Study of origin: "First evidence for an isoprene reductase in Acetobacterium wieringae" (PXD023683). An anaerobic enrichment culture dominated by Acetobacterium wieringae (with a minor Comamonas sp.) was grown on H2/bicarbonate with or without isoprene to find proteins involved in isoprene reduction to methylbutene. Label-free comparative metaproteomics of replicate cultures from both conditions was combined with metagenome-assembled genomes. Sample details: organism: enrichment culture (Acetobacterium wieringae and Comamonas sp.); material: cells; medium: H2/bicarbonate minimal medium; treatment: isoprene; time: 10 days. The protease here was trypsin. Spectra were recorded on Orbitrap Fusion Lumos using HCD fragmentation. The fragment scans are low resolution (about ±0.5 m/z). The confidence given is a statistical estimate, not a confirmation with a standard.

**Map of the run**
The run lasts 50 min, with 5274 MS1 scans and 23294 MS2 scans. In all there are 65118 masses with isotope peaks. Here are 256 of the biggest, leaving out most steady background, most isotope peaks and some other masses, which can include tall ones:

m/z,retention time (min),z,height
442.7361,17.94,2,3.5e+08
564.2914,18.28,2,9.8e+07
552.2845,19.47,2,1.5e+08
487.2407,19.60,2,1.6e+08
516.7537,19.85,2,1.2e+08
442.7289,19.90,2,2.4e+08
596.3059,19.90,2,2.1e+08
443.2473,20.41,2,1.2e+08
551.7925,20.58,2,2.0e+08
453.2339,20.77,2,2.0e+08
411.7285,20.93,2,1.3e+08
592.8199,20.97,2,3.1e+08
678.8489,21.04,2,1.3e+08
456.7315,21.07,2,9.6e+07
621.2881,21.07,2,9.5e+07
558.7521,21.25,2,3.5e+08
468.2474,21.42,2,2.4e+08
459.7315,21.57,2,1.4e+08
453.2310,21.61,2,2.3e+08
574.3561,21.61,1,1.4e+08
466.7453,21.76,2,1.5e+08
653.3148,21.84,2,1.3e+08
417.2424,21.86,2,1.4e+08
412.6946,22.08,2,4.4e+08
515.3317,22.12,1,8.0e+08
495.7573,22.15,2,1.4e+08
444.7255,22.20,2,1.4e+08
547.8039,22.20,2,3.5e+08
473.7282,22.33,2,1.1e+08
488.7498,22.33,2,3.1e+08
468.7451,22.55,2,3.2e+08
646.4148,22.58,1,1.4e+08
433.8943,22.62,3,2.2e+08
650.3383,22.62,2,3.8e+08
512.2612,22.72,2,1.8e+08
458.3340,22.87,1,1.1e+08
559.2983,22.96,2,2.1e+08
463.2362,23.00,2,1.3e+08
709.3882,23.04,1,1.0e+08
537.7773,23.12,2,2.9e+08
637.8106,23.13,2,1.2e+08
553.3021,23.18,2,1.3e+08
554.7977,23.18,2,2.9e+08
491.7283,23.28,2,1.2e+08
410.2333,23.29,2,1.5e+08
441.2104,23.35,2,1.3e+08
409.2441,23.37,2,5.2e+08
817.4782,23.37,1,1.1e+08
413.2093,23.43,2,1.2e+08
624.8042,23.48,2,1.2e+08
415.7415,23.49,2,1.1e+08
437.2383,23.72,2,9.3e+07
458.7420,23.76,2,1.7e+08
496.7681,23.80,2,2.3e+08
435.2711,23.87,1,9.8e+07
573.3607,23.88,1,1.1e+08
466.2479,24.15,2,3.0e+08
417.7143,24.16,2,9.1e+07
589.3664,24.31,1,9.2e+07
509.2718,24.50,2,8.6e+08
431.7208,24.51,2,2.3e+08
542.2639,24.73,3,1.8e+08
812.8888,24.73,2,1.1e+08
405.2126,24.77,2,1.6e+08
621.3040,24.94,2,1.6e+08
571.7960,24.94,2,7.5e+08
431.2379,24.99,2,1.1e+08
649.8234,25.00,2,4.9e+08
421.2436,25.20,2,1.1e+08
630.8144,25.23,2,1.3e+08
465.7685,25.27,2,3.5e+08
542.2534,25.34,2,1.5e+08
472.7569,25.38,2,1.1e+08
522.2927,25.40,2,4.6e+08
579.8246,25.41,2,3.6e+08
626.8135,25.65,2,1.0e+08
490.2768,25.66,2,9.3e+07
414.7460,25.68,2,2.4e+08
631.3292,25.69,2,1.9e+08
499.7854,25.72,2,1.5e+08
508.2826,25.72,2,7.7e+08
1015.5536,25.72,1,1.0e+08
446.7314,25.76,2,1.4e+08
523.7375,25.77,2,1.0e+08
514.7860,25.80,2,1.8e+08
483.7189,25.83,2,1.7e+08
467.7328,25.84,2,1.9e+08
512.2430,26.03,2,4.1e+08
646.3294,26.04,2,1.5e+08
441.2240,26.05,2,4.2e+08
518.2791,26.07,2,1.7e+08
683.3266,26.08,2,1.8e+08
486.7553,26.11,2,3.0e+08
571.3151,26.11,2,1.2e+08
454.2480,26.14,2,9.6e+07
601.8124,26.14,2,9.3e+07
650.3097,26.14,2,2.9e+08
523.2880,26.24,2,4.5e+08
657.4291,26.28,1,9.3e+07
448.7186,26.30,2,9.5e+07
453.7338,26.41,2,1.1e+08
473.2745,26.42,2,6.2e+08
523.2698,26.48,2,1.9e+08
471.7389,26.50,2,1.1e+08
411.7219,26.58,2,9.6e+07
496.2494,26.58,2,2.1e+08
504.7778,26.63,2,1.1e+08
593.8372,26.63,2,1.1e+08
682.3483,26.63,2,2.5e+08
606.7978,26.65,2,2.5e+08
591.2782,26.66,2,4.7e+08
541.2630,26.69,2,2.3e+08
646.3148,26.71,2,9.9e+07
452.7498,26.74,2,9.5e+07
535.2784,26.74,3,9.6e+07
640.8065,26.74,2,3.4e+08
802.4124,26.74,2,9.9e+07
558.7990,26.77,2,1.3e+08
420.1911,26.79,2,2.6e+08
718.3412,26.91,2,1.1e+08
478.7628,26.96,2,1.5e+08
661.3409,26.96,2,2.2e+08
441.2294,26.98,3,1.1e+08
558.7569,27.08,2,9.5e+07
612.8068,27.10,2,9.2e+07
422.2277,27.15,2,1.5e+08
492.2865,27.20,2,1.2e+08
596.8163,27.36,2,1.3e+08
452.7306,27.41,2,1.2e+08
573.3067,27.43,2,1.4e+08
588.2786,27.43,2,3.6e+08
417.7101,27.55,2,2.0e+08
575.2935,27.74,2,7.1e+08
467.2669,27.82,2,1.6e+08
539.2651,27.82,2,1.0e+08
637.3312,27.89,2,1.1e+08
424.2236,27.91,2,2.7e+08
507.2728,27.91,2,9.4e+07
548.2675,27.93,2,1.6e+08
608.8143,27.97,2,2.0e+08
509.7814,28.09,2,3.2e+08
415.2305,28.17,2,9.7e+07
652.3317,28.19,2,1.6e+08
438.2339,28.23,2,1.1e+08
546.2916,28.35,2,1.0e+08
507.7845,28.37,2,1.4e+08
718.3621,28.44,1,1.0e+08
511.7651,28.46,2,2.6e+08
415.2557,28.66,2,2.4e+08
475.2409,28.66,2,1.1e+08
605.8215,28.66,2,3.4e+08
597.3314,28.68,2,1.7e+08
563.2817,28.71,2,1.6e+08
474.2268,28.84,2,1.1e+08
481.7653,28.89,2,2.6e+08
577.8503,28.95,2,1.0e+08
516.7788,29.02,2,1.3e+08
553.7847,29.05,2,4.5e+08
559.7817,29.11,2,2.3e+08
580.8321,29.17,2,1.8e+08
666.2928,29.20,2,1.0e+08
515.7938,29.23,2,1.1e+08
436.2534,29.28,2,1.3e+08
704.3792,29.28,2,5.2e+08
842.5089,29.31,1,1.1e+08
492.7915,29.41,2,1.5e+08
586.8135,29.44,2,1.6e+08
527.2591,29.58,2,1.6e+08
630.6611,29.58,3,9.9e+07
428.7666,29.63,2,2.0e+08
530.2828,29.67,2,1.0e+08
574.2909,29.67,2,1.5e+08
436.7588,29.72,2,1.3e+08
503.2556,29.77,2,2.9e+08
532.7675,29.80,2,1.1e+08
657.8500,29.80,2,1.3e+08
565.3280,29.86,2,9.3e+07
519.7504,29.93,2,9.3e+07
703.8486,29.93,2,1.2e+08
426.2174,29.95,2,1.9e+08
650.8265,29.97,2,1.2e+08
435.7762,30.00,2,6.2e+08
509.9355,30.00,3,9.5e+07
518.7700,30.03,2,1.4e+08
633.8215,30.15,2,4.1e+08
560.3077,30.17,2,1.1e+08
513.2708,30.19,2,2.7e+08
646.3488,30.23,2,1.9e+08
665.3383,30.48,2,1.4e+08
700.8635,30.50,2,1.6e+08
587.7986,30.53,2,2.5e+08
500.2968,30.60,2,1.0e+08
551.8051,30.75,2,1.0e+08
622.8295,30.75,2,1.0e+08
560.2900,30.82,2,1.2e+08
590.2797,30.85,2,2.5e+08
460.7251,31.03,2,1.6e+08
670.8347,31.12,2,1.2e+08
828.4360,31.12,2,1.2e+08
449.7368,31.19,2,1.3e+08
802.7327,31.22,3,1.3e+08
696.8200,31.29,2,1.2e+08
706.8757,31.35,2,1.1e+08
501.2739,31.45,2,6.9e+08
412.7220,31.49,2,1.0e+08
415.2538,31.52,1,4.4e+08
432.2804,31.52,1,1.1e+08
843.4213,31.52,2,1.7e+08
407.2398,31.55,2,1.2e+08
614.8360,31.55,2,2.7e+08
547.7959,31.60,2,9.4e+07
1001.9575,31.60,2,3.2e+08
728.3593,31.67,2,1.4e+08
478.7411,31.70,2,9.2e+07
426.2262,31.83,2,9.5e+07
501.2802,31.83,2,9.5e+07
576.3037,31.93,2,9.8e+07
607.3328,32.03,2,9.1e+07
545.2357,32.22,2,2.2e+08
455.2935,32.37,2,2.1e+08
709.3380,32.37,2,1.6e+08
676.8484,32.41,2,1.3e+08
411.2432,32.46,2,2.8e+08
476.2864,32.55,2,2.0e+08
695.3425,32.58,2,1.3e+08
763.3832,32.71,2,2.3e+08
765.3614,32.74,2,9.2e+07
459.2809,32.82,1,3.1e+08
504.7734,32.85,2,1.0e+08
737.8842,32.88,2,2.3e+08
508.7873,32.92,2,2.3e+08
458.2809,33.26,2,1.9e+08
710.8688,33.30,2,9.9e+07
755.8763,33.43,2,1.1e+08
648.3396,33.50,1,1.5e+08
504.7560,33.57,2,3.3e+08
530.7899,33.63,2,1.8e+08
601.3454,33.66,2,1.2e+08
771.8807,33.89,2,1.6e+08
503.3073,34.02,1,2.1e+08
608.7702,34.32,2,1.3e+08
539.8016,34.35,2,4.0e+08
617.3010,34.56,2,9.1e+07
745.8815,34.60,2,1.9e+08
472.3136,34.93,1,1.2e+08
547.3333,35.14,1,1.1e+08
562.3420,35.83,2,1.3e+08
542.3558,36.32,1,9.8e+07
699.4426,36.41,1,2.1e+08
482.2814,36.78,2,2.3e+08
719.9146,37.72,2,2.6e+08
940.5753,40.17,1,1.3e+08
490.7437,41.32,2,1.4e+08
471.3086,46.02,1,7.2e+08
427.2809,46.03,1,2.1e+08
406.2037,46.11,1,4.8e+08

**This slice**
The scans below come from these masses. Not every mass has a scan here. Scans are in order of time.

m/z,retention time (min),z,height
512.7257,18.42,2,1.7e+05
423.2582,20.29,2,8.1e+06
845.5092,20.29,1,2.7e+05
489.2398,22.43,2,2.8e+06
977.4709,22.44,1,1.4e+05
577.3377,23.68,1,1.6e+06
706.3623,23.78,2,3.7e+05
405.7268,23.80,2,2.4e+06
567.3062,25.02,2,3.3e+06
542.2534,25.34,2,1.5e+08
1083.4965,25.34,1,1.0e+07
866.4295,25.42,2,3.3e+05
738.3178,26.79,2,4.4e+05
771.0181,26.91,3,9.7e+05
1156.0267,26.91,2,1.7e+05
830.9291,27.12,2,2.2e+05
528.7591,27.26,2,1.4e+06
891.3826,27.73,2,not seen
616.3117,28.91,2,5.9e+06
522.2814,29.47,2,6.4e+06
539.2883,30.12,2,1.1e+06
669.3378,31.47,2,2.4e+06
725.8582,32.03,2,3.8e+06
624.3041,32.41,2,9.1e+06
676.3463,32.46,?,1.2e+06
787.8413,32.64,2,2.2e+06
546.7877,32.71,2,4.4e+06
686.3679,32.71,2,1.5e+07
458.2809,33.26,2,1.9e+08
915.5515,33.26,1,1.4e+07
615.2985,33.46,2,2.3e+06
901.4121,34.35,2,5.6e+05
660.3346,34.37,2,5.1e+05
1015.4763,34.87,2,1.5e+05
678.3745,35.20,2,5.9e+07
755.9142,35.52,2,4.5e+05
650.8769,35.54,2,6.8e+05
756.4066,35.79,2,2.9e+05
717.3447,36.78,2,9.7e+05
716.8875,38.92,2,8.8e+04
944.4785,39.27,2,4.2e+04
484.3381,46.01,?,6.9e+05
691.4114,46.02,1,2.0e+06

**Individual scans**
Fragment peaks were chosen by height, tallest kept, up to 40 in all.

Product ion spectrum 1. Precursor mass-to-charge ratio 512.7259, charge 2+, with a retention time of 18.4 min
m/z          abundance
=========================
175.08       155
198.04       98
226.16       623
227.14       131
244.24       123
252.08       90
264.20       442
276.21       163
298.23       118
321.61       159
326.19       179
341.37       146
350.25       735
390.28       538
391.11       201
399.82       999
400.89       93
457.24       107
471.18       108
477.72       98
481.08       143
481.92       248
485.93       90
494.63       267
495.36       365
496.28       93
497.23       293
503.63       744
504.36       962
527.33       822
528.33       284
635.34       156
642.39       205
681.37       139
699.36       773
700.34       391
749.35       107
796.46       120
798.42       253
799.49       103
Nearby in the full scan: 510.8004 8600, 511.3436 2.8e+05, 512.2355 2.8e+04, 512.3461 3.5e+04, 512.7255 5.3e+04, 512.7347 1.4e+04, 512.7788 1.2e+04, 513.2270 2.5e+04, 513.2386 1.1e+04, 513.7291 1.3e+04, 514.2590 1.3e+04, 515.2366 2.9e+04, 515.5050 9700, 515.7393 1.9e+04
Putative peptide: (pyro)-QDVGDHNTR
Estimated confidence: very strong
Peak labels: 175.08 = y1+; 227.14 = b2+; 264.20 = y4++; 276.21 = y2+; 298.23 = a3+; 326.19 = b3+; 350.25 = y6++; 390.28 = y3+; 391.11 = y3+ M+1; 399.82 = y7++; 457.24 = y8++; 503.63 = precursor-H2O++; 527.33 = y4+; 528.33 = y4+ M+1; 635.34 = b6+; 642.39 = y5+; 681.37 = y6-H2O+; 699.36 = y6+; 700.34 = y6+ M+1; 749.35 = b7+; 798.42 = y7+; 799.49 = y7+ M+1

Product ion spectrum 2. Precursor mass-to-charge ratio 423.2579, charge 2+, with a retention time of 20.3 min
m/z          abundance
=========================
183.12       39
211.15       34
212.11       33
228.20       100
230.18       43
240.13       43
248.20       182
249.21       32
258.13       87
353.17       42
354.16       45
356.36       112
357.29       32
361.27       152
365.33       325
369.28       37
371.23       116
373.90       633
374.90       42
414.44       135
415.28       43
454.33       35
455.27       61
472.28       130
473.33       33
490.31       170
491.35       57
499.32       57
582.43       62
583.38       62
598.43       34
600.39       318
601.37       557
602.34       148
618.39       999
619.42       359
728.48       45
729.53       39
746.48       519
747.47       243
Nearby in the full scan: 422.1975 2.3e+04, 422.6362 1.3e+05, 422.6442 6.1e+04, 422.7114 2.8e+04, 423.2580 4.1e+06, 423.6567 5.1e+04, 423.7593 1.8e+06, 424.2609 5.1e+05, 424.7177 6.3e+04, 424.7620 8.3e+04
Putative peptide: VKQELTK
Estimated confidence: very strong
Peak labels: 211.15 = b2-NH3+; 228.20 = b2+; 230.18 = y2-H2O+; 248.20 = y2+; 356.36 = b3+; 357.29 = b3+ M+1; 361.27 = y3+; 373.90 = y6++; 414.44 = precursor-H2O++; 472.28 = y4-H2O+; 490.31 = y4+; 491.35 = y4+ M+1; 598.43 = b5+; 601.37 = y5-NH3+; 602.34 = y5-NH3+ M+1; 618.39 = y5+; 619.42 = y5+ M+1; 728.48 = y6-H2O+; 746.48 = y6+; 747.47 = y6+ M+1

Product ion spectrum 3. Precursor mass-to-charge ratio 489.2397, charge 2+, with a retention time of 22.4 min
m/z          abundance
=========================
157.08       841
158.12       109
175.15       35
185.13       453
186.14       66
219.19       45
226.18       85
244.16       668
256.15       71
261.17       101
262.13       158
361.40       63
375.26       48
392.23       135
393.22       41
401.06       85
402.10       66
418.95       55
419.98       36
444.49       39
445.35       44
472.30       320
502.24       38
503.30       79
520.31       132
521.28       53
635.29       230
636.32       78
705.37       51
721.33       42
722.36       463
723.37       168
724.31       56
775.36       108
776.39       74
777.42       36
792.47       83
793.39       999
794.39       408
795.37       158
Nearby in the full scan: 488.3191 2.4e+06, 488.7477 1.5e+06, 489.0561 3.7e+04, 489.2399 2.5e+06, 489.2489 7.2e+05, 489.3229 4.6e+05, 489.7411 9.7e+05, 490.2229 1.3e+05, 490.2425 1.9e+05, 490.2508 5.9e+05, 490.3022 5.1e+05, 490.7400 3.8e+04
Putative peptide: ALASN(deam)QMNK
Estimated confidence: strong
Next best: ALASNQMN(deam)K (very weak); ALASNQ(deam)MNK (very weak)
Same sequence; the site is what is uncertain.
Peak labels (first sequence): 157.08 = a2+; 185.13 = b2+; 244.16 = y2-NH3+; 256.15 = b3+; 261.17 = y2+; 375.26 = y3-NH3+; 392.23 = y3+; 393.22 = y3+ M+1; 502.24 = y4-H2O+; 503.30 = y4-NH3+; 520.31 = y4+; 521.28 = y4+ M+1; 635.29 = y5+; 636.32 = y5+ M+1; 705.37 = y6-NH3+; 722.36 = y6+; 723.37 = y6+ M+1; 775.36 = y7-H2O+; 793.39 = y7+; 794.39 = y7+ M+1

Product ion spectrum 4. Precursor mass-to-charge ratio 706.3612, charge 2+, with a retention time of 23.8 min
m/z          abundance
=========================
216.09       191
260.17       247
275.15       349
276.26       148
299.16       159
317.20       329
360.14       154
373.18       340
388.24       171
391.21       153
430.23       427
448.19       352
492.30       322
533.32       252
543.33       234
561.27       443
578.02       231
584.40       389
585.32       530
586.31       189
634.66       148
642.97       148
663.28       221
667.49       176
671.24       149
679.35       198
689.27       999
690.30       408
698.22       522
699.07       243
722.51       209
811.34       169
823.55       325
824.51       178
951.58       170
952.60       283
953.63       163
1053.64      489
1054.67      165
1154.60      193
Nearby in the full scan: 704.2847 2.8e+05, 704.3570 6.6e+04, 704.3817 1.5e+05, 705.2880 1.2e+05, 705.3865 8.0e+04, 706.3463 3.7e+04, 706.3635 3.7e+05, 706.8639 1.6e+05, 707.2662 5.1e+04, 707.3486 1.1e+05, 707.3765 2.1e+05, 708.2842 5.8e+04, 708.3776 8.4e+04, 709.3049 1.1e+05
Putative peptide: GSNTTETHPVIGAK
Estimated confidence: moderate
Peak labels: 275.15 = y3+; 360.14 = b4+; 388.24 = y4+; 584.40 = y6+; 634.66 = y12++; 663.28 = a7+; 698.22 = precursor-NH3++; 811.34 = b8-NH3+; 951.58 = y9+

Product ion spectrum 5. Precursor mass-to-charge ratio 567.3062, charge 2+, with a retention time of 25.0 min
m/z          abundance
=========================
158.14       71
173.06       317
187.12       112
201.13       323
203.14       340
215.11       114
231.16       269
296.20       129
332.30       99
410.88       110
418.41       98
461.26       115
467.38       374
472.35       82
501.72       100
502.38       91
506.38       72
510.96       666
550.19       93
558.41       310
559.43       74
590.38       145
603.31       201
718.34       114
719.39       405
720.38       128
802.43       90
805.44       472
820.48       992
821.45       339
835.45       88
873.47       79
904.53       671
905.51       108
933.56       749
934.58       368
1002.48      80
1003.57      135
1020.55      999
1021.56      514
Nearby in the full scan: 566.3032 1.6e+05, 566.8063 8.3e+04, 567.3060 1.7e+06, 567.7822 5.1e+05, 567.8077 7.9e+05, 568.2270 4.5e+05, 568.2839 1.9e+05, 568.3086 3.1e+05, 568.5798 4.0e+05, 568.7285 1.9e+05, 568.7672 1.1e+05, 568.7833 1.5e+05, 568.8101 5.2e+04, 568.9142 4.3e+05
Putative peptide: ISLTEEEGKK
Estimated confidence: very strong
Peak labels: 173.06 = a2+; 201.13 = b2+; 296.20 = b3-H2O+; 332.30 = y3+; 410.88 = y7++; 461.26 = y4+; 467.38 = y8++; 510.96 = y9++; 558.41 = precursor-H2O++; 590.38 = y5+; 719.39 = y6+; 720.38 = y6+ M+1; 802.43 = b7+; 820.48 = y7+; 821.45 = y7+ M+1; 933.56 = y8+; 934.58 = y8+ M+1; 1002.48 = y9-H2O+; 1003.57 = y9-NH3+; 1020.55 = y9+; 1021.56 = y9+ M+1

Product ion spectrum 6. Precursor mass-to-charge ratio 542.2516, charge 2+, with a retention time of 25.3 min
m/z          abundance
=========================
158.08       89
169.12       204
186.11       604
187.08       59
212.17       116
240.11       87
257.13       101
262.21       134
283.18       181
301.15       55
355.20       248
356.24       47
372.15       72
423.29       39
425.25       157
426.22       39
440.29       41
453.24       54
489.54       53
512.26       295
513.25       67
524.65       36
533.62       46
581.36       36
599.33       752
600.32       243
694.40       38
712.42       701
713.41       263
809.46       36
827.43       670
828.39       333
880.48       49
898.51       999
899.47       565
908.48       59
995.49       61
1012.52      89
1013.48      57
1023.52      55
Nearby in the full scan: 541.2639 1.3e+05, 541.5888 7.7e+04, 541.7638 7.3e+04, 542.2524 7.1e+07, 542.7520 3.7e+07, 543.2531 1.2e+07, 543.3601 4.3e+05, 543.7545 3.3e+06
Putative peptide: ANADLSSYDK
Estimated confidence: very strong
Peak labels: 158.08 = a2+; 169.12 = b2-NH3+; 186.11 = b2+; 240.11 = b3-NH3+; 257.13 = b3+; 262.21 = y2+; 355.20 = b4-NH3+; 356.24 = b4-NH3+ M+1; 372.15 = b4+; 425.25 = y3+; 426.22 = y3+ M+1; 512.26 = y4+; 513.25 = y4+ M+1; 581.36 = y5-H2O+; 599.33 = y5+; 600.32 = y5+ M+1; 694.40 = y6-H2O+; 712.42 = y6+; 713.41 = y6+ M+1; 809.46 = y7-H2O+; 827.43 = y7+; 828.39 = y7+ M+1; 880.48 = y8-H2O+; 898.51 = y8+; 899.47 = y8+ M+1; 995.49 = y9-NH3+; 1012.52 = y9+; 1013.48 = y9+ M+1

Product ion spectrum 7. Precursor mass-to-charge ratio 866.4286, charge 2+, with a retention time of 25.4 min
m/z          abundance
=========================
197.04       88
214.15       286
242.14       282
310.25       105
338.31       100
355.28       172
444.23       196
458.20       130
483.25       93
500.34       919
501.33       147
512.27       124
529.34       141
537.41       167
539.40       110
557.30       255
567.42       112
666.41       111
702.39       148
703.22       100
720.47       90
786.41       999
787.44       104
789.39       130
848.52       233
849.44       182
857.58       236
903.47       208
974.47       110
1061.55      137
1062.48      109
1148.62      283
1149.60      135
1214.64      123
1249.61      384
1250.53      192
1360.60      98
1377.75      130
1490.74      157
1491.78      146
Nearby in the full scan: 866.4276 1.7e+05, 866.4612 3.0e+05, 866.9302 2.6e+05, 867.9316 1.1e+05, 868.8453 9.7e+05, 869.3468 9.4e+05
Putative peptide: QILQTSSANSSDPNAAK
Estimated confidence: very strong
Peak labels: 214.15 = a2+; 242.14 = b2+; 338.31 = b3-NH3+; 355.28 = b3+; 483.25 = b4+ or y5-NH3+; 500.34 = y5+; 501.33 = y5+ M+1; 567.42 = b5-NH3+; 702.39 = y7+; 789.39 = y8+; 857.58 = precursor-H2O++; 903.47 = y9+; 974.47 = y10+; 1061.55 = y11+; 1062.48 = y11+ M+1; 1148.62 = y12+; 1149.60 = y12+ M+1; 1214.64 = b12-H2O+; 1249.61 = y13+; 1250.53 = y13+ M+1; 1360.60 = y14-NH3+; 1377.75 = y14+; 1490.74 = y15+; 1491.78 = y15+ M+1

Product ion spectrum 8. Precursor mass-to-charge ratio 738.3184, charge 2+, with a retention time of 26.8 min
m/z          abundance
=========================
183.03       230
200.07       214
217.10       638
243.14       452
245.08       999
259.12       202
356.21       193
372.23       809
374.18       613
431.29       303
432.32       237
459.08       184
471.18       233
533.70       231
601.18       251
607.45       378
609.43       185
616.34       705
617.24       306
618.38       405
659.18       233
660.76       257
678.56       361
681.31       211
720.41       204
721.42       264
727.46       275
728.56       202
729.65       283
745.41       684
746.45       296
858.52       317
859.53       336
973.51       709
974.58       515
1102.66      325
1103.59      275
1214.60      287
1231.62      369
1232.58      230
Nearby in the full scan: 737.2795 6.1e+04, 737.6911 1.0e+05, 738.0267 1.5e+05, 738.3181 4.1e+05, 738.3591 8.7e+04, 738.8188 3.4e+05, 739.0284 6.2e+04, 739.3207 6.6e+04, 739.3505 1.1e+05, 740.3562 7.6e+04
Putative peptide: DEEEDIEGQHFK
Estimated confidence: very strong
Peak labels: 217.10 = a2+; 245.08 = b2+; 356.21 = b3-H2O+; 374.18 = b3+; 431.29 = y3+; 601.18 = b5-NH3+; 616.34 = y5+; 617.24 = y5+ M+1; 618.38 = b5+; 727.46 = y6-H2O+; 729.65 = precursor-H2O++; 745.41 = y6+; 746.45 = y6+ M+1; 858.52 = y7+; 973.51 = y8+; 974.58 = y8+ M+1; 1102.66 = y9+; 1103.59 = y9+ M+1; 1214.60 = y10-NH3+; 1231.62 = y10+; 1232.58 = y10+ M+1

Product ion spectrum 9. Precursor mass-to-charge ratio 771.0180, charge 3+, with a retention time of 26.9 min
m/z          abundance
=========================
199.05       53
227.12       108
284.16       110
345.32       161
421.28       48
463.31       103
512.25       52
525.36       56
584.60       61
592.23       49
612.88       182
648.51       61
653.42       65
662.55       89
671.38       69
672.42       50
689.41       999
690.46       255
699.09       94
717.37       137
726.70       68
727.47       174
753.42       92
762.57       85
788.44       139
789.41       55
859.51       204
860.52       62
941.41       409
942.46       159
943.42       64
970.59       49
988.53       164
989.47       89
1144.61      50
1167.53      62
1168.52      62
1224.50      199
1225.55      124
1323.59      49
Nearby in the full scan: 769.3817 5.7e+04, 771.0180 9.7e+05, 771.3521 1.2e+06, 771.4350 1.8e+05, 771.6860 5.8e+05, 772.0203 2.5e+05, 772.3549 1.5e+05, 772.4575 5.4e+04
Putative peptide: SHPVEM(ox)EDPEGVEAVPETNTK
Estimated confidence: very strong
Peak labels: 345.32 = y6++; 421.28 = b4+; 463.31 = y4+; 584.60 = b10++; 592.23 = y5+; 612.88 = b11++; 653.42 = b12-H2O++; 662.55 = b12++; 671.38 = y6-H2O+; 689.41 = y6+; 690.46 = y6+ M+1; 726.70 = b13++; 753.42 = b14-H2O++; 762.57 = b14++; 788.44 = y7+; 789.41 = y7+ M+1; 859.51 = y8+; 941.41 = b8+; 942.46 = b8+ M+1; 970.59 = y9-H2O+; 988.53 = y9+; 989.47 = y9+ M+1; 1144.61 = y11+; 1167.53 = b10+; 1224.50 = b11+; 1225.55 = b11+ M+1; 1323.59 = b12+

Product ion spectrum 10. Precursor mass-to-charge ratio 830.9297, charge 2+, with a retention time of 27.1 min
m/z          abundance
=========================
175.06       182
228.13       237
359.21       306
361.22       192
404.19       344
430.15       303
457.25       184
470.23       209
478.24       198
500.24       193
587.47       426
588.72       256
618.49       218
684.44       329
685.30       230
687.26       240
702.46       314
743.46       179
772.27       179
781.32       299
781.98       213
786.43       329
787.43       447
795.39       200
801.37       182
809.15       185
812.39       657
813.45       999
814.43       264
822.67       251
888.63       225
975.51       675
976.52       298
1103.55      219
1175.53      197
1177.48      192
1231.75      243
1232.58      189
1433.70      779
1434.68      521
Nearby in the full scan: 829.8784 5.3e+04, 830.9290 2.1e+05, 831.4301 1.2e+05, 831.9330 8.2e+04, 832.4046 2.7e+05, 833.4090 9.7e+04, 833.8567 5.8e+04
Putative peptide: VKSDQQSSVDVEAIR
Estimated confidence: very strong
Peak labels: 175.06 = y1+; 228.13 = b2+; 359.21 = y3+; 430.15 = b4+; 470.23 = y4-H2O+; 587.47 = y5+; 687.26 = b13++; 702.46 = y6+; 781.32 = y14++; 801.37 = y7+; 888.63 = y8+; 975.51 = y9+; 976.52 = y9+ M+1; 1103.55 = y10+; 1231.75 = y11+; 1232.58 = y11+ M+1; 1433.70 = y13+; 1434.68 = y13+ M+1

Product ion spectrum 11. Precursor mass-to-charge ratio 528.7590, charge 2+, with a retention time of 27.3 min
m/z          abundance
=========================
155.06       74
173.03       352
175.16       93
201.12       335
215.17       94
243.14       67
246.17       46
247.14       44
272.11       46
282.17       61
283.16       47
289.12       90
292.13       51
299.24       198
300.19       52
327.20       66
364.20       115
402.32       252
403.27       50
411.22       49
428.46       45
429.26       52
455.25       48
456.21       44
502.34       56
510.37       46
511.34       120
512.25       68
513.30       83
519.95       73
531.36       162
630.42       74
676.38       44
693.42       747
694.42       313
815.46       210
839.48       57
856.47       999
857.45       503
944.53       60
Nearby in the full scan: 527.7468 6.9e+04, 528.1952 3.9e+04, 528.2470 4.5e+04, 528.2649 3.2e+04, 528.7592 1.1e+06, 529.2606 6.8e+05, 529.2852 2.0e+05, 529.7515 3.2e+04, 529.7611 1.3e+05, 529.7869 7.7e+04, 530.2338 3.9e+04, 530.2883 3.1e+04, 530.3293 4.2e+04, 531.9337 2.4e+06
Putative peptide: AEYYQINR
Estimated confidence: very strong
Peak labels: 173.03 = a2+; 175.16 = y1+; 201.12 = b2+; 272.11 = y2-NH3+; 289.12 = y2+; 364.20 = b3+; 402.32 = y3+; 403.27 = y3+ M+1; 513.30 = y4-NH3+; 519.95 = precursor-H2O++; 676.38 = y5-NH3+; 693.42 = y5+; 694.42 = y5+ M+1; 839.48 = y6-NH3+; 856.47 = y6+; 857.45 = y6+ M+1

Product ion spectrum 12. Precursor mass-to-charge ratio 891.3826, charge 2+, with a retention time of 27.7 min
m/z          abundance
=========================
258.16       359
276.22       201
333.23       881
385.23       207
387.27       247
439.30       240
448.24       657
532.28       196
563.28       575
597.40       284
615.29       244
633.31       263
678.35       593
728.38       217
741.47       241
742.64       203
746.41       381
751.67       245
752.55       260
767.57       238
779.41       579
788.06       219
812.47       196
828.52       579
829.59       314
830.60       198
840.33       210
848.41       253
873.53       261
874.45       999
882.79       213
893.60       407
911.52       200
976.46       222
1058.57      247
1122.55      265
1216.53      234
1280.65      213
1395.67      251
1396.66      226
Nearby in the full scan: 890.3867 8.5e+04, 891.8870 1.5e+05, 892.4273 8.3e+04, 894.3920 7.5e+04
Putative peptide: TGVEDGTFM(ox)SGSSAYEK
Estimated confidence: very strong
Peak labels: 258.16 = b3+; 276.22 = y2+; 387.27 = b4+; 439.30 = y3+; 597.40 = y5+; 741.47 = y7+; 812.47 = y15++; 828.52 = y8+; 829.59 = y8+ M+1; 882.79 = precursor-H2O++; 1122.55 = y10+; 1280.65 = y12+; 1395.67 = y13+; 1396.66 = y13+ M+1

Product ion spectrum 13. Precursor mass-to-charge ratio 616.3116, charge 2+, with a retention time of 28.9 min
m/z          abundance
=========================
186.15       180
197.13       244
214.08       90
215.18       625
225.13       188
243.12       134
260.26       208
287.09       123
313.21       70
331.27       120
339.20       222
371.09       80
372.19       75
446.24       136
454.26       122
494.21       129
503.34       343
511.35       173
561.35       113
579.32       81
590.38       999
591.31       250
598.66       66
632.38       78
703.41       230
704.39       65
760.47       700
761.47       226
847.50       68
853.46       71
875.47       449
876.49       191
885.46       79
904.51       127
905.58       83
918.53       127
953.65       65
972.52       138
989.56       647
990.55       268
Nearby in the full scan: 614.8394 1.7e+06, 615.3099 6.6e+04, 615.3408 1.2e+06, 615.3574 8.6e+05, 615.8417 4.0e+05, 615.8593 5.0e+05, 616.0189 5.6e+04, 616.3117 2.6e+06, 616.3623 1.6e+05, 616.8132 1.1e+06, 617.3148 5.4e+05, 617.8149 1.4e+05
Putative peptide: ELNDGLSGGEIK
Estimated confidence: very strong
Peak labels: 215.18 = a2+; 225.13 = b2-H2O+; 243.12 = b2+; 260.26 = y2+; 339.20 = b3-H2O+; 446.24 = y4+; 454.26 = b4-H2O+; 503.34 = y5+; 511.35 = b5-H2O+; 590.38 = y6+; 591.31 = y6+ M+1; 703.41 = y7+; 704.39 = y7+ M+1; 760.47 = y8+; 761.47 = y8+ M+1; 875.47 = y9+; 876.49 = y9+ M+1; 972.52 = b10+; 989.56 = y10+; 990.55 = y10+ M+1

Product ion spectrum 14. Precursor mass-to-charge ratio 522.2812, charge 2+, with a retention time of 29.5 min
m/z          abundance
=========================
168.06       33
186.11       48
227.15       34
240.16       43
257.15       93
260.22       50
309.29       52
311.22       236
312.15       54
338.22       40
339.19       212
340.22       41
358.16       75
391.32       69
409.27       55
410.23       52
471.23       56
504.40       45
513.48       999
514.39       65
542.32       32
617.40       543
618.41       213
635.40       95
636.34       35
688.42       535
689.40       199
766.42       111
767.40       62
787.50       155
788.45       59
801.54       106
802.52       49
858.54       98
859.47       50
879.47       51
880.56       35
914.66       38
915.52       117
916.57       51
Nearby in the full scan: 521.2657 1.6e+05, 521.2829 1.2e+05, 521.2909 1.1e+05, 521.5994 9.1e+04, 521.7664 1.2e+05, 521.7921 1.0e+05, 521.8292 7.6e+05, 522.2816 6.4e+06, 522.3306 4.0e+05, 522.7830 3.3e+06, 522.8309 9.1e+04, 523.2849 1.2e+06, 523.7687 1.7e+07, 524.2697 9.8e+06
Putative peptide: QGAVAPEMLK
Estimated confidence: very strong
Peak labels: 168.06 = b2-H2O+; 186.11 = b2+; 240.16 = b3-NH3+; 257.15 = b3+; 260.22 = y2+; 309.29 = y5++; 338.22 = b4-H2O+; 339.19 = b4-NH3+; 391.32 = y3+; 409.27 = b5-H2O+; 513.48 = precursor-H2O++; 617.40 = y5+; 618.41 = y5+ M+1; 635.40 = b7-H2O+; 688.42 = y6+; 689.40 = y6+ M+1; 766.42 = b8-H2O+; 787.50 = y7+; 788.45 = y7+ M+1; 858.54 = y8+; 859.47 = y8+ M+1; 879.47 = b9-H2O+; 915.52 = y9+; 916.57 = y9+ M+1

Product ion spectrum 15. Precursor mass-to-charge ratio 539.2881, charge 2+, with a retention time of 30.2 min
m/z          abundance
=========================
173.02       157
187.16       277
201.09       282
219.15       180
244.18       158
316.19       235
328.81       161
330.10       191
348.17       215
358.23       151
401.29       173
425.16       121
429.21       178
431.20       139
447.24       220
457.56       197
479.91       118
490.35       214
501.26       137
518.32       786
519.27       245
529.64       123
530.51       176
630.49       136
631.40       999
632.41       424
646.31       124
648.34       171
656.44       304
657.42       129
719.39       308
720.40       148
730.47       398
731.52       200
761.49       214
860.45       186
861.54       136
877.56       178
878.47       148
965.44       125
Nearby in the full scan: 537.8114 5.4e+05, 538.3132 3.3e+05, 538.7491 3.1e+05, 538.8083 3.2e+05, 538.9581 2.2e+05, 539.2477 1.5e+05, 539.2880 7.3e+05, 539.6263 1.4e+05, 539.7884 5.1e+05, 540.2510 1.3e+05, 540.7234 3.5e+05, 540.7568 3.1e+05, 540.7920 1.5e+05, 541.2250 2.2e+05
Putative peptide: EAFVIAQSGR
Estimated confidence: very strong
Peak labels: 201.09 = b2+; 316.19 = y6++; 330.10 = b3-H2O+; 348.17 = b3+; 429.21 = b4-H2O+; 447.24 = y4+ or b4+; 501.26 = y5-NH3+; 518.32 = y5+; 519.27 = y5+ M+1; 530.51 = precursor-H2O++; 631.40 = y6+; 632.41 = y6+ M+1; 730.47 = y7+; 731.52 = y7+ M+1; 877.56 = y8+

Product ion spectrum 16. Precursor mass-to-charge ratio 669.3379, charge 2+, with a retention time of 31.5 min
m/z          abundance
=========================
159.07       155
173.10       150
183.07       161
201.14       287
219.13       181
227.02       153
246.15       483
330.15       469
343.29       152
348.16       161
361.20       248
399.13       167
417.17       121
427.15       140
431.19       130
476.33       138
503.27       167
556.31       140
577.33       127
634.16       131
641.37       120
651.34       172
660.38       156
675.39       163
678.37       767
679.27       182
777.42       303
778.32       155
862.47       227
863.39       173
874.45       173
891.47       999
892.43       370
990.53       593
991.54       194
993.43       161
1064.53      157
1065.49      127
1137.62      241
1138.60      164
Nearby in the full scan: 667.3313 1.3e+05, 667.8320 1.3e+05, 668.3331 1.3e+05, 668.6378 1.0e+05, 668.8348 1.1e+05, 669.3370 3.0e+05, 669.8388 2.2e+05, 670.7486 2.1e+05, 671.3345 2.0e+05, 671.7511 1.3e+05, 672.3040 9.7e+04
Putative peptide: VTFVNVTTDDAR
Estimated confidence: very strong
Peak labels: 173.10 = a2+; 183.07 = b2-H2O+; 201.14 = b2+; 246.15 = y2+; 330.15 = b3-H2O+; 343.29 = y3-H2O+; 348.16 = b3+; 361.20 = y3+; 476.33 = y4+; 577.33 = y5+; 678.37 = y6+; 679.27 = y6+ M+1; 777.42 = y7+; 778.32 = y7+ M+1; 862.47 = b8+; 874.45 = y8-NH3+; 891.47 = y8+; 892.43 = y8+ M+1; 990.53 = y9+; 991.54 = y9+ M+1; 1064.53 = a10+; 1137.62 = y10+; 1138.60 = y10+ M+1

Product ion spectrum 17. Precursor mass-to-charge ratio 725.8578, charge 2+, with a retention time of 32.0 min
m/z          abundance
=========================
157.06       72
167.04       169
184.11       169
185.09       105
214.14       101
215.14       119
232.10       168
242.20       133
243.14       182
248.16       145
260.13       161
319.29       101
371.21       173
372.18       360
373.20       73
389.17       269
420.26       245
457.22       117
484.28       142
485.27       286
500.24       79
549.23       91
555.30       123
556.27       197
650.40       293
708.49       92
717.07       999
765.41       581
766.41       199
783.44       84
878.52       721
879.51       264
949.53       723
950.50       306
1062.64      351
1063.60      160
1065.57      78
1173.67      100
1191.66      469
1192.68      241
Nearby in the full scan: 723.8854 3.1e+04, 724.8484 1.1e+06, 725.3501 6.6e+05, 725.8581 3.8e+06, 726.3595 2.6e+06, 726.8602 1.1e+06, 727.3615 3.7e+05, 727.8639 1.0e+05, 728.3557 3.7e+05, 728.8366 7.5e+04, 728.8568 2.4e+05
Putative peptide: QMELAIDTETATK
Estimated confidence: very strong
Peak labels: 232.10 = a2+; 242.20 = b2-H2O+; 243.14 = b2-NH3+; 248.16 = y2+; 260.13 = b2+; 319.29 = y3+; 371.21 = b3-H2O+; 372.18 = b3-NH3+; 373.20 = b3-NH3+ M+1; 389.17 = b3+; 420.26 = y4+; 484.28 = b4-H2O+; 485.27 = b4-NH3+; 549.23 = y5+; 555.30 = b5-H2O+; 556.27 = b5-NH3+; 650.40 = y6+; 717.07 = precursor-H2O++; 765.41 = y7+; 766.41 = y7+ M+1; 783.44 = b7-H2O+; 878.52 = y8+; 879.51 = y8+ M+1; 949.53 = y9+; 950.50 = y9+ M+1; 1062.64 = y10+; 1063.60 = y10+ M+1; 1173.67 = y11-H2O+; 1191.66 = y11+; 1192.68 = y11+ M+1

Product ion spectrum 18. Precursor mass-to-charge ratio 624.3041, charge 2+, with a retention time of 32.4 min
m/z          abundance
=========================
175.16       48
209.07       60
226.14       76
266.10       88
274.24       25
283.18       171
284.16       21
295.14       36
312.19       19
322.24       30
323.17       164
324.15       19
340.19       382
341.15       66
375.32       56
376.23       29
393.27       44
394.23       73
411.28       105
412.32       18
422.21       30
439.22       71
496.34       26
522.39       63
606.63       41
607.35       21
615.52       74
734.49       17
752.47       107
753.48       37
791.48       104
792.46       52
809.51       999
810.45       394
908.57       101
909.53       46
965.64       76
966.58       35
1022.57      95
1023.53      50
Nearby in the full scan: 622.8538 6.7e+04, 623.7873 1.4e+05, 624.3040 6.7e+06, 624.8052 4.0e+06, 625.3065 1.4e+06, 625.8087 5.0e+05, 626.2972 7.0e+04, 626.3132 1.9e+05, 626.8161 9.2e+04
Putative peptide: (pyro)-QNGGVGETFTVR
Estimated confidence: very strong
Peak labels: 175.16 = y1+; 209.07 = b2-NH3+; 226.14 = b2+; 266.10 = b3-NH3+; 274.24 = y2+; 283.18 = b3+; 312.19 = a4+; 322.24 = b4-H2O+; 323.17 = b4-NH3+; 340.19 = b4+; 375.32 = y3+; 411.28 = a5+; 422.21 = b5-NH3+; 439.22 = b5+; 496.34 = b6+; 522.39 = y4+; 607.35 = b7-H2O+; 615.52 = precursor-H2O++; 734.49 = y6-H2O+; 752.47 = y6+; 753.48 = y6+ M+1; 791.48 = y7-H2O+; 809.51 = y7+; 810.45 = y7+ M+1; 908.57 = y8+; 909.53 = y8+ M+1; 965.64 = y9+; 966.58 = y9+ M+1; 1022.57 = y10+; 1023.53 = y10+ M+1

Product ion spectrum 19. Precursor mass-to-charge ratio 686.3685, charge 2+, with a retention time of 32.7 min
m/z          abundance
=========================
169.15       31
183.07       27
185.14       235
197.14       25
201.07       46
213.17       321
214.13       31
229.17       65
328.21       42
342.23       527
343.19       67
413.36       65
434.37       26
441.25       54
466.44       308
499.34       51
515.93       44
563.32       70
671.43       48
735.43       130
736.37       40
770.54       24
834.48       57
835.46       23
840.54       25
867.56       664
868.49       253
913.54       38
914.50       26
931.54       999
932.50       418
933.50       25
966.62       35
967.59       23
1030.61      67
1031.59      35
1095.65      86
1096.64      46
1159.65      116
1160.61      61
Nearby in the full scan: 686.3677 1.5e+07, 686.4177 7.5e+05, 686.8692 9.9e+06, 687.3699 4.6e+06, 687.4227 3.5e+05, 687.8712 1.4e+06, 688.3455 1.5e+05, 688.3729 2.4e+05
Putative peptide: IVEVPVGDAM(ox)IGR
Estimated confidence: very strong
Peak labels: 185.14 = a2+; 213.17 = b2+; 328.21 = y3-NH3+; 342.23 = b3+; 413.36 = a4+; 441.25 = b4+; 466.44 = y9++; 515.93 = y10++; 563.32 = y5+; 735.43 = y7+; 736.37 = y7+ M+1; 834.48 = y8+; 835.46 = y8+ M+1; 913.54 = y9-H2O+; 931.54 = y9+; 932.50 = y9+ M+1; 1030.61 = y10+; 1031.59 = y10+ M+1; 1159.65 = y11+; 1160.61 = y11+ M+1

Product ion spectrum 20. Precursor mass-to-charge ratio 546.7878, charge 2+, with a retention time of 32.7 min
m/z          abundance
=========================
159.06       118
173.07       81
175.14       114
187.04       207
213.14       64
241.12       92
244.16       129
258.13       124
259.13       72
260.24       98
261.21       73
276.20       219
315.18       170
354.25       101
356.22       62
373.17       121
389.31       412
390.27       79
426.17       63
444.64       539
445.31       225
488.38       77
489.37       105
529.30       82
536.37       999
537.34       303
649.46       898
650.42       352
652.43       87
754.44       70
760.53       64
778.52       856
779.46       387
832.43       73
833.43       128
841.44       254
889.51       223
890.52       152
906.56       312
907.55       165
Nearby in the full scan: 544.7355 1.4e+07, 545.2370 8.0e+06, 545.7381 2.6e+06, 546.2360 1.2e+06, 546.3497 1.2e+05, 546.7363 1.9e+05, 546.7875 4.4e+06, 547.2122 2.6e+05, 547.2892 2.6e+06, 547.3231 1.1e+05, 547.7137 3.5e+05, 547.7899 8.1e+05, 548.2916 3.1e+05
Putative peptide: ADQELFLTR
Estimated confidence: very strong
Peak labels: 159.06 = a2+; 175.14 = y1+; 187.04 = b2+; 258.13 = y2-H2O+; 276.20 = y2+; 315.18 = b3+; 389.31 = y3+; 390.27 = y3+ M+1; 426.17 = b4-H2O+; 529.30 = a5+; 536.37 = y4+; 537.34 = y4+ M+1; 649.46 = y5+; 650.42 = y5+ M+1; 760.53 = y6-H2O+; 778.52 = y6+; 779.46 = y6+ M+1; 889.51 = y7-NH3+; 890.52 = y7-NH3+ M+1; 906.56 = y7+; 907.55 = y7+ M+1

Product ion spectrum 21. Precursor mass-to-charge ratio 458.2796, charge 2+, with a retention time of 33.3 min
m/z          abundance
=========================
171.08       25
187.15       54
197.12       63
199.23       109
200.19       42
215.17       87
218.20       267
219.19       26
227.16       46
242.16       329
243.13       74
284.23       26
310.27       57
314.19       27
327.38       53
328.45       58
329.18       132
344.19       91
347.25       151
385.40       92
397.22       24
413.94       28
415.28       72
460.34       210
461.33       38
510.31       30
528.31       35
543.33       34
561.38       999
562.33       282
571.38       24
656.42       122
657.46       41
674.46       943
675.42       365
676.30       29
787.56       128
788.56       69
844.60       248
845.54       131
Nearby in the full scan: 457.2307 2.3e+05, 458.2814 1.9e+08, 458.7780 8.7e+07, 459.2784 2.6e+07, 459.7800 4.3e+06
Putative peptide: AGLLTLEAK
Estimated confidence: very strong
Peak labels: 218.20 = y2+; 242.16 = b3+; 327.38 = a4+; 347.25 = y3+; 385.40 = y7-H2O++; 460.34 = y4+; 461.33 = y4+ M+1; 543.33 = y5-H2O+; 561.38 = y5+; 562.33 = y5+ M+1; 656.42 = y6-H2O+; 674.46 = y6+; 675.42 = y6+ M+1; 787.56 = y7+; 788.56 = y7+ M+1; 844.60 = y8+; 845.54 = y8+ M+1

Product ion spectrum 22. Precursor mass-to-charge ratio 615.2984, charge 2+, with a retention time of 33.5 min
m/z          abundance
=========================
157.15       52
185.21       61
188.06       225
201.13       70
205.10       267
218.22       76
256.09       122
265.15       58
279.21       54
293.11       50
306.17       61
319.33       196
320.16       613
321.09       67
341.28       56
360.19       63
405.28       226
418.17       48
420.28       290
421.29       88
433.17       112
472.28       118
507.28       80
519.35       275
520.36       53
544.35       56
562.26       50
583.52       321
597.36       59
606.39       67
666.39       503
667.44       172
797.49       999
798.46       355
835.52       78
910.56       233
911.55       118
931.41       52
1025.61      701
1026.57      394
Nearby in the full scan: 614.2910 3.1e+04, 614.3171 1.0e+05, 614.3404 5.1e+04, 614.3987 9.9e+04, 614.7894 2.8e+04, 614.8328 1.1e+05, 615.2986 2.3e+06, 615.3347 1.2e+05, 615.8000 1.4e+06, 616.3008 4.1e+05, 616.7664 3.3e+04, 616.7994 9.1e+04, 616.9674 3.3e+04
Putative peptide: GM(ox)DIMFVTTAK
Estimated confidence: very strong
Peak labels: 188.06 = b2-NH3+; 201.13 = y2-NH3+; 205.10 = b2+; 218.22 = y2+; 319.33 = y3+; 320.16 = b3+; 405.28 = a4+; 420.28 = y4+; 421.29 = y4+ M+1; 433.17 = b4+; 519.35 = y5+; 520.36 = y5+ M+1; 606.39 = precursor-H2O++; 666.39 = y6+; 667.44 = y6+ M+1; 797.49 = y7+; 798.46 = y7+ M+1; 910.56 = y8+; 1025.61 = y9+; 1026.57 = y9+ M+1

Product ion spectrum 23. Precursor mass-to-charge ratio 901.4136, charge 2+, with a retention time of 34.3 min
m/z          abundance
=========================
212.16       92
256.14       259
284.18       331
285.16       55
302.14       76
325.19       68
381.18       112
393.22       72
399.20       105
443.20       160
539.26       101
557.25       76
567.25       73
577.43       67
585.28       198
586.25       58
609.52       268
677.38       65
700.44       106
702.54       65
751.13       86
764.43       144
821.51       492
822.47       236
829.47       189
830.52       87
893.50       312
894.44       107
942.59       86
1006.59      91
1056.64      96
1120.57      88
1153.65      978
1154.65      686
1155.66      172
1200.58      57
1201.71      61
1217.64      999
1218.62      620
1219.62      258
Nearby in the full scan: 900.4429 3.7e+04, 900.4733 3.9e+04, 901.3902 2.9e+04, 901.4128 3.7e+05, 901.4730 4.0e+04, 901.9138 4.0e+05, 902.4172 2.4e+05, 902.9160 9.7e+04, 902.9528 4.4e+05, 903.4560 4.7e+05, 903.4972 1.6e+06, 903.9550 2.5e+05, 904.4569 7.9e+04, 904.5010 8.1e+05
Putative peptide: EGDPWPNIESANVAM(ox)R
Estimated confidence: very strong
Peak labels: 284.18 = b3-H2O+; 302.14 = b3+; 381.18 = b4-H2O+; 393.22 = y3+; 399.20 = b4+; 557.25 = a5+; 567.25 = b5-H2O+; 585.28 = b5+; 586.25 = b5+ M+1; 609.52 = y11++; 677.38 = y6+; 702.54 = y12++; 751.13 = y13++; 764.43 = y7+; 893.50 = y8+; 894.44 = y8+ M+1; 1006.59 = y9+; 1120.57 = y10+; 1200.58 = y11-NH3+; 1217.64 = y11+; 1218.62 = y11+ M+1

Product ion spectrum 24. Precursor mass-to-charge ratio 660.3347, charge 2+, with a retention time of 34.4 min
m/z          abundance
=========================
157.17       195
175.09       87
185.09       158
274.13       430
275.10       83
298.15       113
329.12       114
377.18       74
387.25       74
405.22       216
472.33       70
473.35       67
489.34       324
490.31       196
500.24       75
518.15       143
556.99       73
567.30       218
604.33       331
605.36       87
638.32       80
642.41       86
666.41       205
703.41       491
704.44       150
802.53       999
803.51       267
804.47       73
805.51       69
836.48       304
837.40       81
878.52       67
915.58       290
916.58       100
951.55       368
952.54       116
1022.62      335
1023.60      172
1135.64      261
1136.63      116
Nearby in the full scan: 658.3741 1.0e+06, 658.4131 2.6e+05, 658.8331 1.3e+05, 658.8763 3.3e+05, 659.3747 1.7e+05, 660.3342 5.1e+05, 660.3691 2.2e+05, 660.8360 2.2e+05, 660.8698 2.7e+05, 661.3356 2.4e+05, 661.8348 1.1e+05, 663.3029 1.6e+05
Putative peptide: TGDMIVVDGLSGR
Estimated confidence: very strong
Peak labels: 157.17 = y1-H2O+; 175.09 = y1+; 274.13 = b3+; 377.18 = a4+; 387.25 = b4-H2O+; 405.22 = b4+; 472.33 = y5-NH3+; 489.34 = y5+; 500.24 = b5-H2O+; 518.15 = b5+; 604.33 = y6+; 605.36 = y6+ M+1; 703.41 = y7+; 704.44 = y7+ M+1; 802.53 = y8+; 803.51 = y8+ M+1; 915.58 = y9+; 916.58 = y9+ M+1

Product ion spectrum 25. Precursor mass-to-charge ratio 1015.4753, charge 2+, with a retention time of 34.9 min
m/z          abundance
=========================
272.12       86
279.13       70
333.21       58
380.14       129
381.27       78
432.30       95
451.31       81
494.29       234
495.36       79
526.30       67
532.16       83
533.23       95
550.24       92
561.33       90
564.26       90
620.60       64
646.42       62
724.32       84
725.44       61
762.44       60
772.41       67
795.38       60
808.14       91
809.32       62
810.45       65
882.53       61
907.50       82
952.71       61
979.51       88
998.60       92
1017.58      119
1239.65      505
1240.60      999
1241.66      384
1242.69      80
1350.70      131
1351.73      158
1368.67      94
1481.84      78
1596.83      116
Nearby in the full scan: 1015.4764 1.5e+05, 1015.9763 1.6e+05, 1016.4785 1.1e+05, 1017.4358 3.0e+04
Putative peptide: VATYDLQPEMSAYEVADK
Estimated confidence: very strong
Peak labels: 272.12 = b3+; 333.21 = y3+; 432.30 = y4+; 532.16 = b5-H2O+; 533.23 = b5-NH3+; 550.24 = b5+; 561.33 = y5+; 620.60 = y11++; 646.42 = b6-NH3+; 724.32 = y6+; 795.38 = y7+; 882.53 = y8+; 1017.58 = b9+; 1239.65 = y11+; 1350.70 = y12-NH3+

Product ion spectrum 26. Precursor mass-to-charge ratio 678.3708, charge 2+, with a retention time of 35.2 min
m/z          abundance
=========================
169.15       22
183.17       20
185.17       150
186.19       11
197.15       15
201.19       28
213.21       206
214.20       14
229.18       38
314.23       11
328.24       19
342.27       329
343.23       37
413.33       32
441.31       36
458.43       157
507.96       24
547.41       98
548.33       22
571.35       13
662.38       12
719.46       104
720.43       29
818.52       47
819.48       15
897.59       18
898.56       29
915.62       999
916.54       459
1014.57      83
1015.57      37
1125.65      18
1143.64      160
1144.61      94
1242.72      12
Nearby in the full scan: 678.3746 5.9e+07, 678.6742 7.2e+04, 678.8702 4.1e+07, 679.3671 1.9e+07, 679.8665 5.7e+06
Compared with scan 19, this peptide measures about 16.00 Da lighter. The peaks in common include scan 19's b2+, b3+ and b4+. Moved by the same mass, divided by the ion's charge: that scan's y5+ to 547.41, y7+ to 719.46, y8+ to 818.52, y9+ to 915.62, y9++ to 458.43.
Putative peptide: IVEVPVGDAMIGR
Estimated confidence: very strong
Peak labels: 185.17 = a2+; 213.21 = b2+; 314.23 = a3+; 328.24 = y3-NH3+; 342.27 = b3+; 413.33 = a4+; 441.31 = b4+; 458.43 = y9++; 507.96 = y10++; 547.41 = y5+; 548.33 = y5+ M+1; 719.46 = y7+; 720.43 = y7+ M+1; 818.52 = y8+; 819.48 = y8+ M+1; 897.59 = y9-H2O+; 898.56 = y9-NH3+; 915.62 = y9+; 916.54 = y9+ M+1; 1014.57 = y10+; 1015.57 = y10+ M+1; 1125.65 = y11-H2O+; 1143.64 = y11+; 1144.61 = y11+ M+1; 1242.72 = y12+

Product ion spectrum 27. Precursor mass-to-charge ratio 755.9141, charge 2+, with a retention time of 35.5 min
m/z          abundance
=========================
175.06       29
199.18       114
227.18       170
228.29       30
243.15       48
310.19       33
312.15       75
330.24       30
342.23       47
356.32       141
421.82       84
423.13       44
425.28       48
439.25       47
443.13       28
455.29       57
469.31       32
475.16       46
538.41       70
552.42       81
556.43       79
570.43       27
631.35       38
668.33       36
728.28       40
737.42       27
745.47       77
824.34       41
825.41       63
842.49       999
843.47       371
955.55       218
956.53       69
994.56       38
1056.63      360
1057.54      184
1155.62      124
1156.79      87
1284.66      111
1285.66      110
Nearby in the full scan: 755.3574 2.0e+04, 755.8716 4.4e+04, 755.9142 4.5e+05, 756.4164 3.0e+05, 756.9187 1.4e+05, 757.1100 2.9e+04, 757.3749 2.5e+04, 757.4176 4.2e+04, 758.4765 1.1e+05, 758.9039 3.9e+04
Putative peptide: LLEVTLPNGVANDR
Estimated confidence: very strong
Peak labels: 175.06 = y1+; 199.18 = a2+; 227.18 = b2+; 356.32 = b3+; 421.82 = y8++; 455.29 = b4+; 475.16 = y4+; 538.41 = b5-H2O+; 556.43 = b5+; 631.35 = y6+; 745.47 = y7+; 825.41 = y8-NH3+; 842.49 = y8+; 843.47 = y8+ M+1; 955.55 = y9+; 956.53 = y9+ M+1; 1056.63 = y10+; 1057.54 = y10+ M+1; 1155.62 = y11+; 1156.79 = y11+ M+1; 1284.66 = y12+; 1285.66 = y12+ M+1

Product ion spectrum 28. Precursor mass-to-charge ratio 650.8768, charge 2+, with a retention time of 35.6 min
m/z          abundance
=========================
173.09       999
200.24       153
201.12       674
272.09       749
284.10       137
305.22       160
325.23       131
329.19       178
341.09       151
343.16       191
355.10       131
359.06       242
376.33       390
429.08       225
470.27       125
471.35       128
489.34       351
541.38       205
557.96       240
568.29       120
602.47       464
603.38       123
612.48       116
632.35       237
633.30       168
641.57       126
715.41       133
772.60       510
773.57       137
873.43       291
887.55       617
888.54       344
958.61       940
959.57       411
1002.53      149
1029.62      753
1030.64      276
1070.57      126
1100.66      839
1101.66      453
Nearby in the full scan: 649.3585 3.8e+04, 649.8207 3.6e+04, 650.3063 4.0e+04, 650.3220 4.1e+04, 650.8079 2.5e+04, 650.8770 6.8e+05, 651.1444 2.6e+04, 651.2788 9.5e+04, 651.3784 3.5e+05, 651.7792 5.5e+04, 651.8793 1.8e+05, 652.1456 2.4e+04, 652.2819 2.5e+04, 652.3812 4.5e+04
Putative peptide: SLAAADGIIIAASK
Estimated confidence: very strong
Peak labels: 173.09 = a2+; 201.12 = b2+; 272.09 = b3+; 305.22 = y3+; 325.23 = b4-H2O+; 343.16 = b4+; 376.33 = y4+; 471.35 = y5-H2O+; 489.34 = y5+; 568.29 = b7-H2O+; 602.47 = y6+; 603.38 = y6+ M+1; 715.41 = y7+; 772.60 = y8+; 773.57 = y8+ M+1; 887.55 = y9+; 888.54 = y9+ M+1; 958.61 = y10+; 959.57 = y10+ M+1; 1029.62 = y11+; 1030.64 = y11+ M+1; 1100.66 = y12+; 1101.66 = y12+ M+1

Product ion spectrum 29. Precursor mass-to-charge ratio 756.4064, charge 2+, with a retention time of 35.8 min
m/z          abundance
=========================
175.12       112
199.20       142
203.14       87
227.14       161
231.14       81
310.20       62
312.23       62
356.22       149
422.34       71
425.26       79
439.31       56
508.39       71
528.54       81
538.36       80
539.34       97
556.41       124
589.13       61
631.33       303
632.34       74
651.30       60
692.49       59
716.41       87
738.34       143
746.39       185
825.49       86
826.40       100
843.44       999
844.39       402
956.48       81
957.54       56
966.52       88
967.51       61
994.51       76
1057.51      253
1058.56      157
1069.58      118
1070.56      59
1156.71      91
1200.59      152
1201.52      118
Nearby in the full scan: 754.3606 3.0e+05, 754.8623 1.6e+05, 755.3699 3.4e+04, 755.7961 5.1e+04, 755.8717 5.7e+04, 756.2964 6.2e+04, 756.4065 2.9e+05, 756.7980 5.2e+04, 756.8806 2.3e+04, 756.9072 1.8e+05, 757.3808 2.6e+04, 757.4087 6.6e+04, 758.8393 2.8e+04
Relative to scan 27, the neutral mass is about 0.98 Da heavier. Shared peaks include scan 27's b2+, b3+, b5+, y1+ and y6+.
Putative peptide: LLEVTLPN(deam)GVANDR
Estimated confidence: strong
Peak labels: 175.12 = y1+; 199.20 = a2+; 227.14 = b2+; 356.22 = b3+; 422.34 = y8++; 538.36 = b5-H2O+; 539.34 = b5-NH3+; 556.41 = b5+; 631.33 = y6+; 632.34 = y6+ M+1; 651.30 = b6-H2O+; 746.39 = y7+; 825.49 = y8-H2O+; 826.40 = y8-NH3+; 843.44 = y8+; 844.39 = y8+ M+1; 956.48 = y9+; 957.54 = y9+ M+1; 1057.51 = y10+; 1058.56 = y10+ M+1; 1156.71 = y11+

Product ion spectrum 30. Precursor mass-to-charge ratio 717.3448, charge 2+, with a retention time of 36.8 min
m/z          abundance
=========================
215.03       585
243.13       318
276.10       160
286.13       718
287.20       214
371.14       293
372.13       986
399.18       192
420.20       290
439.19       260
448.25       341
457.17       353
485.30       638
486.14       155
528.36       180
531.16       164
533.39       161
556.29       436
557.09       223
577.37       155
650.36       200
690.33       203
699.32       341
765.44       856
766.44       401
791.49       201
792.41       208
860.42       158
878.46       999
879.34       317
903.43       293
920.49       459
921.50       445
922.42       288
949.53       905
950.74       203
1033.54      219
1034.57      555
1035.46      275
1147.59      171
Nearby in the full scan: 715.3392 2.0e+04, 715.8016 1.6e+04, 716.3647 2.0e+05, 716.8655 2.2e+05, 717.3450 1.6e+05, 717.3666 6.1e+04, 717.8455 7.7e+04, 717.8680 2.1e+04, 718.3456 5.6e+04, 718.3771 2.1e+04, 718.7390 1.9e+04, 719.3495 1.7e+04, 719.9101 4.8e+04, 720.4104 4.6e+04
Against scan 17, the neutral mass is about 17.03 Da lighter. Shared peaks include scan 17's y4+, y6+, y7+, y8+ and y9+. Shifted by that mass: that scan's b2+ to 243.13, b3+ to 372.13.
Putative peptide: (pyro)-QMELAIDTETATK
Estimated confidence: very strong
Peak labels: 215.03 = a2+; 243.13 = b2+; 372.13 = b3+; 420.20 = y4+; 485.30 = b4+; 486.14 = b4+ M+1; 528.36 = a5+; 556.29 = b5+; 650.36 = y6+; 765.44 = y7+; 766.44 = y7+ M+1; 860.42 = y8-H2O+; 878.46 = y8+; 879.34 = y8+ M+1; 949.53 = y9+

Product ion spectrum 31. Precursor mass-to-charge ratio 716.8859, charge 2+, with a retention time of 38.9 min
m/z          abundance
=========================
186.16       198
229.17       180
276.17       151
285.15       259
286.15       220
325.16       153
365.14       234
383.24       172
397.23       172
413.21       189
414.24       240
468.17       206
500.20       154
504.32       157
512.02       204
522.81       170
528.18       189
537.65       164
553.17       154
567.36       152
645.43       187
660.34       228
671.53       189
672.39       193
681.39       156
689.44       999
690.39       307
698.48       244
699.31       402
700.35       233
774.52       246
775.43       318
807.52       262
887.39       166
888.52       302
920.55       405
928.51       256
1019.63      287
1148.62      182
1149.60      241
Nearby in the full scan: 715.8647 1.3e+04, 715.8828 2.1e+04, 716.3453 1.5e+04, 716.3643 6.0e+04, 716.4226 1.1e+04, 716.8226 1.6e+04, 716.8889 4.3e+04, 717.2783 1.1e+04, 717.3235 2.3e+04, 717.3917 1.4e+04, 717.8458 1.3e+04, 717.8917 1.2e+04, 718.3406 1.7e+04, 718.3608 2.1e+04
Putative peptide: NAVEVIFGVEVEK
Estimated confidence: very strong
Peak labels: 186.16 = b2+; 276.17 = y2+; 285.15 = b3+; 397.23 = b4-NH3+; 414.24 = b4+; 504.32 = y4+; 660.34 = y6+; 807.52 = y7+; 920.55 = y8+; 1019.63 = y9+; 1148.62 = y10+

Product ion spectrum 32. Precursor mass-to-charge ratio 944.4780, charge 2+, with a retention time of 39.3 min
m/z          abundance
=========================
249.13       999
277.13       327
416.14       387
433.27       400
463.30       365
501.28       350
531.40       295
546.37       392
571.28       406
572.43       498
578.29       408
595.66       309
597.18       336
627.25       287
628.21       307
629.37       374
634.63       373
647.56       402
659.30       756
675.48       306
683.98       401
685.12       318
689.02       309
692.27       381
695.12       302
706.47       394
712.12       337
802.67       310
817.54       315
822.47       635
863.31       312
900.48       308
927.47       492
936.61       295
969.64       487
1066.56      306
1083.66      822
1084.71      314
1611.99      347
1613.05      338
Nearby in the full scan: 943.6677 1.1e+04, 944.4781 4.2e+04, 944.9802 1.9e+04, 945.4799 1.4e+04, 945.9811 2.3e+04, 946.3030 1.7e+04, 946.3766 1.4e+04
Putative peptide: YIADNDINFYIINATK
Estimated confidence: very strong
Peak labels: 249.13 = a2+; 277.13 = b2+; 433.27 = y4+; 463.30 = b4+; 546.37 = y5+; 659.30 = y6+; 692.27 = b6+; 822.47 = y7+; 863.31 = y15++; 969.64 = y8+; 1066.56 = b9+; 1083.66 = y9+; 1084.71 = y9+ M+1; 1611.99 = y14+; 1613.05 = y14+ M+1

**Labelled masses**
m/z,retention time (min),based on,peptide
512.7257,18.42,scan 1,(pyro)-QDVGDHNTR
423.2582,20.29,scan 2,VKQELTK
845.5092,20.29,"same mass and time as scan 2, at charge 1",VKQELTK
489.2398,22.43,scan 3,ALASN(deam)QMNK (site uncertain)
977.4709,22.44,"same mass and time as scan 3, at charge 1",ALASN(deam)QMNK (site uncertain)
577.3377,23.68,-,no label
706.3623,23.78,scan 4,GSNTTETHPVIGAK (uncertain)
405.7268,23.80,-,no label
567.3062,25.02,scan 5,ISLTEEEGKK
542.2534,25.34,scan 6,ANADLSSYDK
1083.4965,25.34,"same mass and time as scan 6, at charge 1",ANADLSSYDK
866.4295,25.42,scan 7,QILQTSSANSSDPNAAK
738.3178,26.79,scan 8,DEEEDIEGQHFK
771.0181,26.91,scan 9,SHPVEM(ox)EDPEGVEAVPETNTK
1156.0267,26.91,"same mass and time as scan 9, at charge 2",SHPVEM(ox)EDPEGVEAVPETNTK
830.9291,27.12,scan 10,VKSDQQSSVDVEAIR
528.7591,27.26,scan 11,AEYYQINR
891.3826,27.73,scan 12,TGVEDGTFM(ox)SGSSAYEK
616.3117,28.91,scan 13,ELNDGLSGGEIK
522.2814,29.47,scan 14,QGAVAPEMLK
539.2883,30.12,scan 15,EAFVIAQSGR
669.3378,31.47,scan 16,VTFVNVTTDDAR
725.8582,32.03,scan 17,QMELAIDTETATK
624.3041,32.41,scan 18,(pyro)-QNGGVGETFTVR
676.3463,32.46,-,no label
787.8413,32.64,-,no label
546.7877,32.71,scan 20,ADQELFLTR
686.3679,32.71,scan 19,IVEVPVGDAM(ox)IGR
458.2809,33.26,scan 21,AGLLTLEAK
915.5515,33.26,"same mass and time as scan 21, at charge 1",AGLLTLEAK
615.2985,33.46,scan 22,GM(ox)DIMFVTTAK
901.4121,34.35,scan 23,EGDPWPNIESANVAM(ox)R
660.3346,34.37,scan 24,TGDMIVVDGLSGR
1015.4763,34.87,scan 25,VATYDLQPEMSAYEVADK
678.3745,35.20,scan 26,IVEVPVGDAMIGR
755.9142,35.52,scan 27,LLEVTLPNGVANDR
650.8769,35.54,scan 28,SLAAADGIIIAASK
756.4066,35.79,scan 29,LLEVTLPN(deam)GVANDR
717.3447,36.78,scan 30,(pyro)-QMELAIDTETATK
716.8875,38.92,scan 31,NAVEVIFGVEVEK
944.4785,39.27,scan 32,YIADNDINFYIINATK
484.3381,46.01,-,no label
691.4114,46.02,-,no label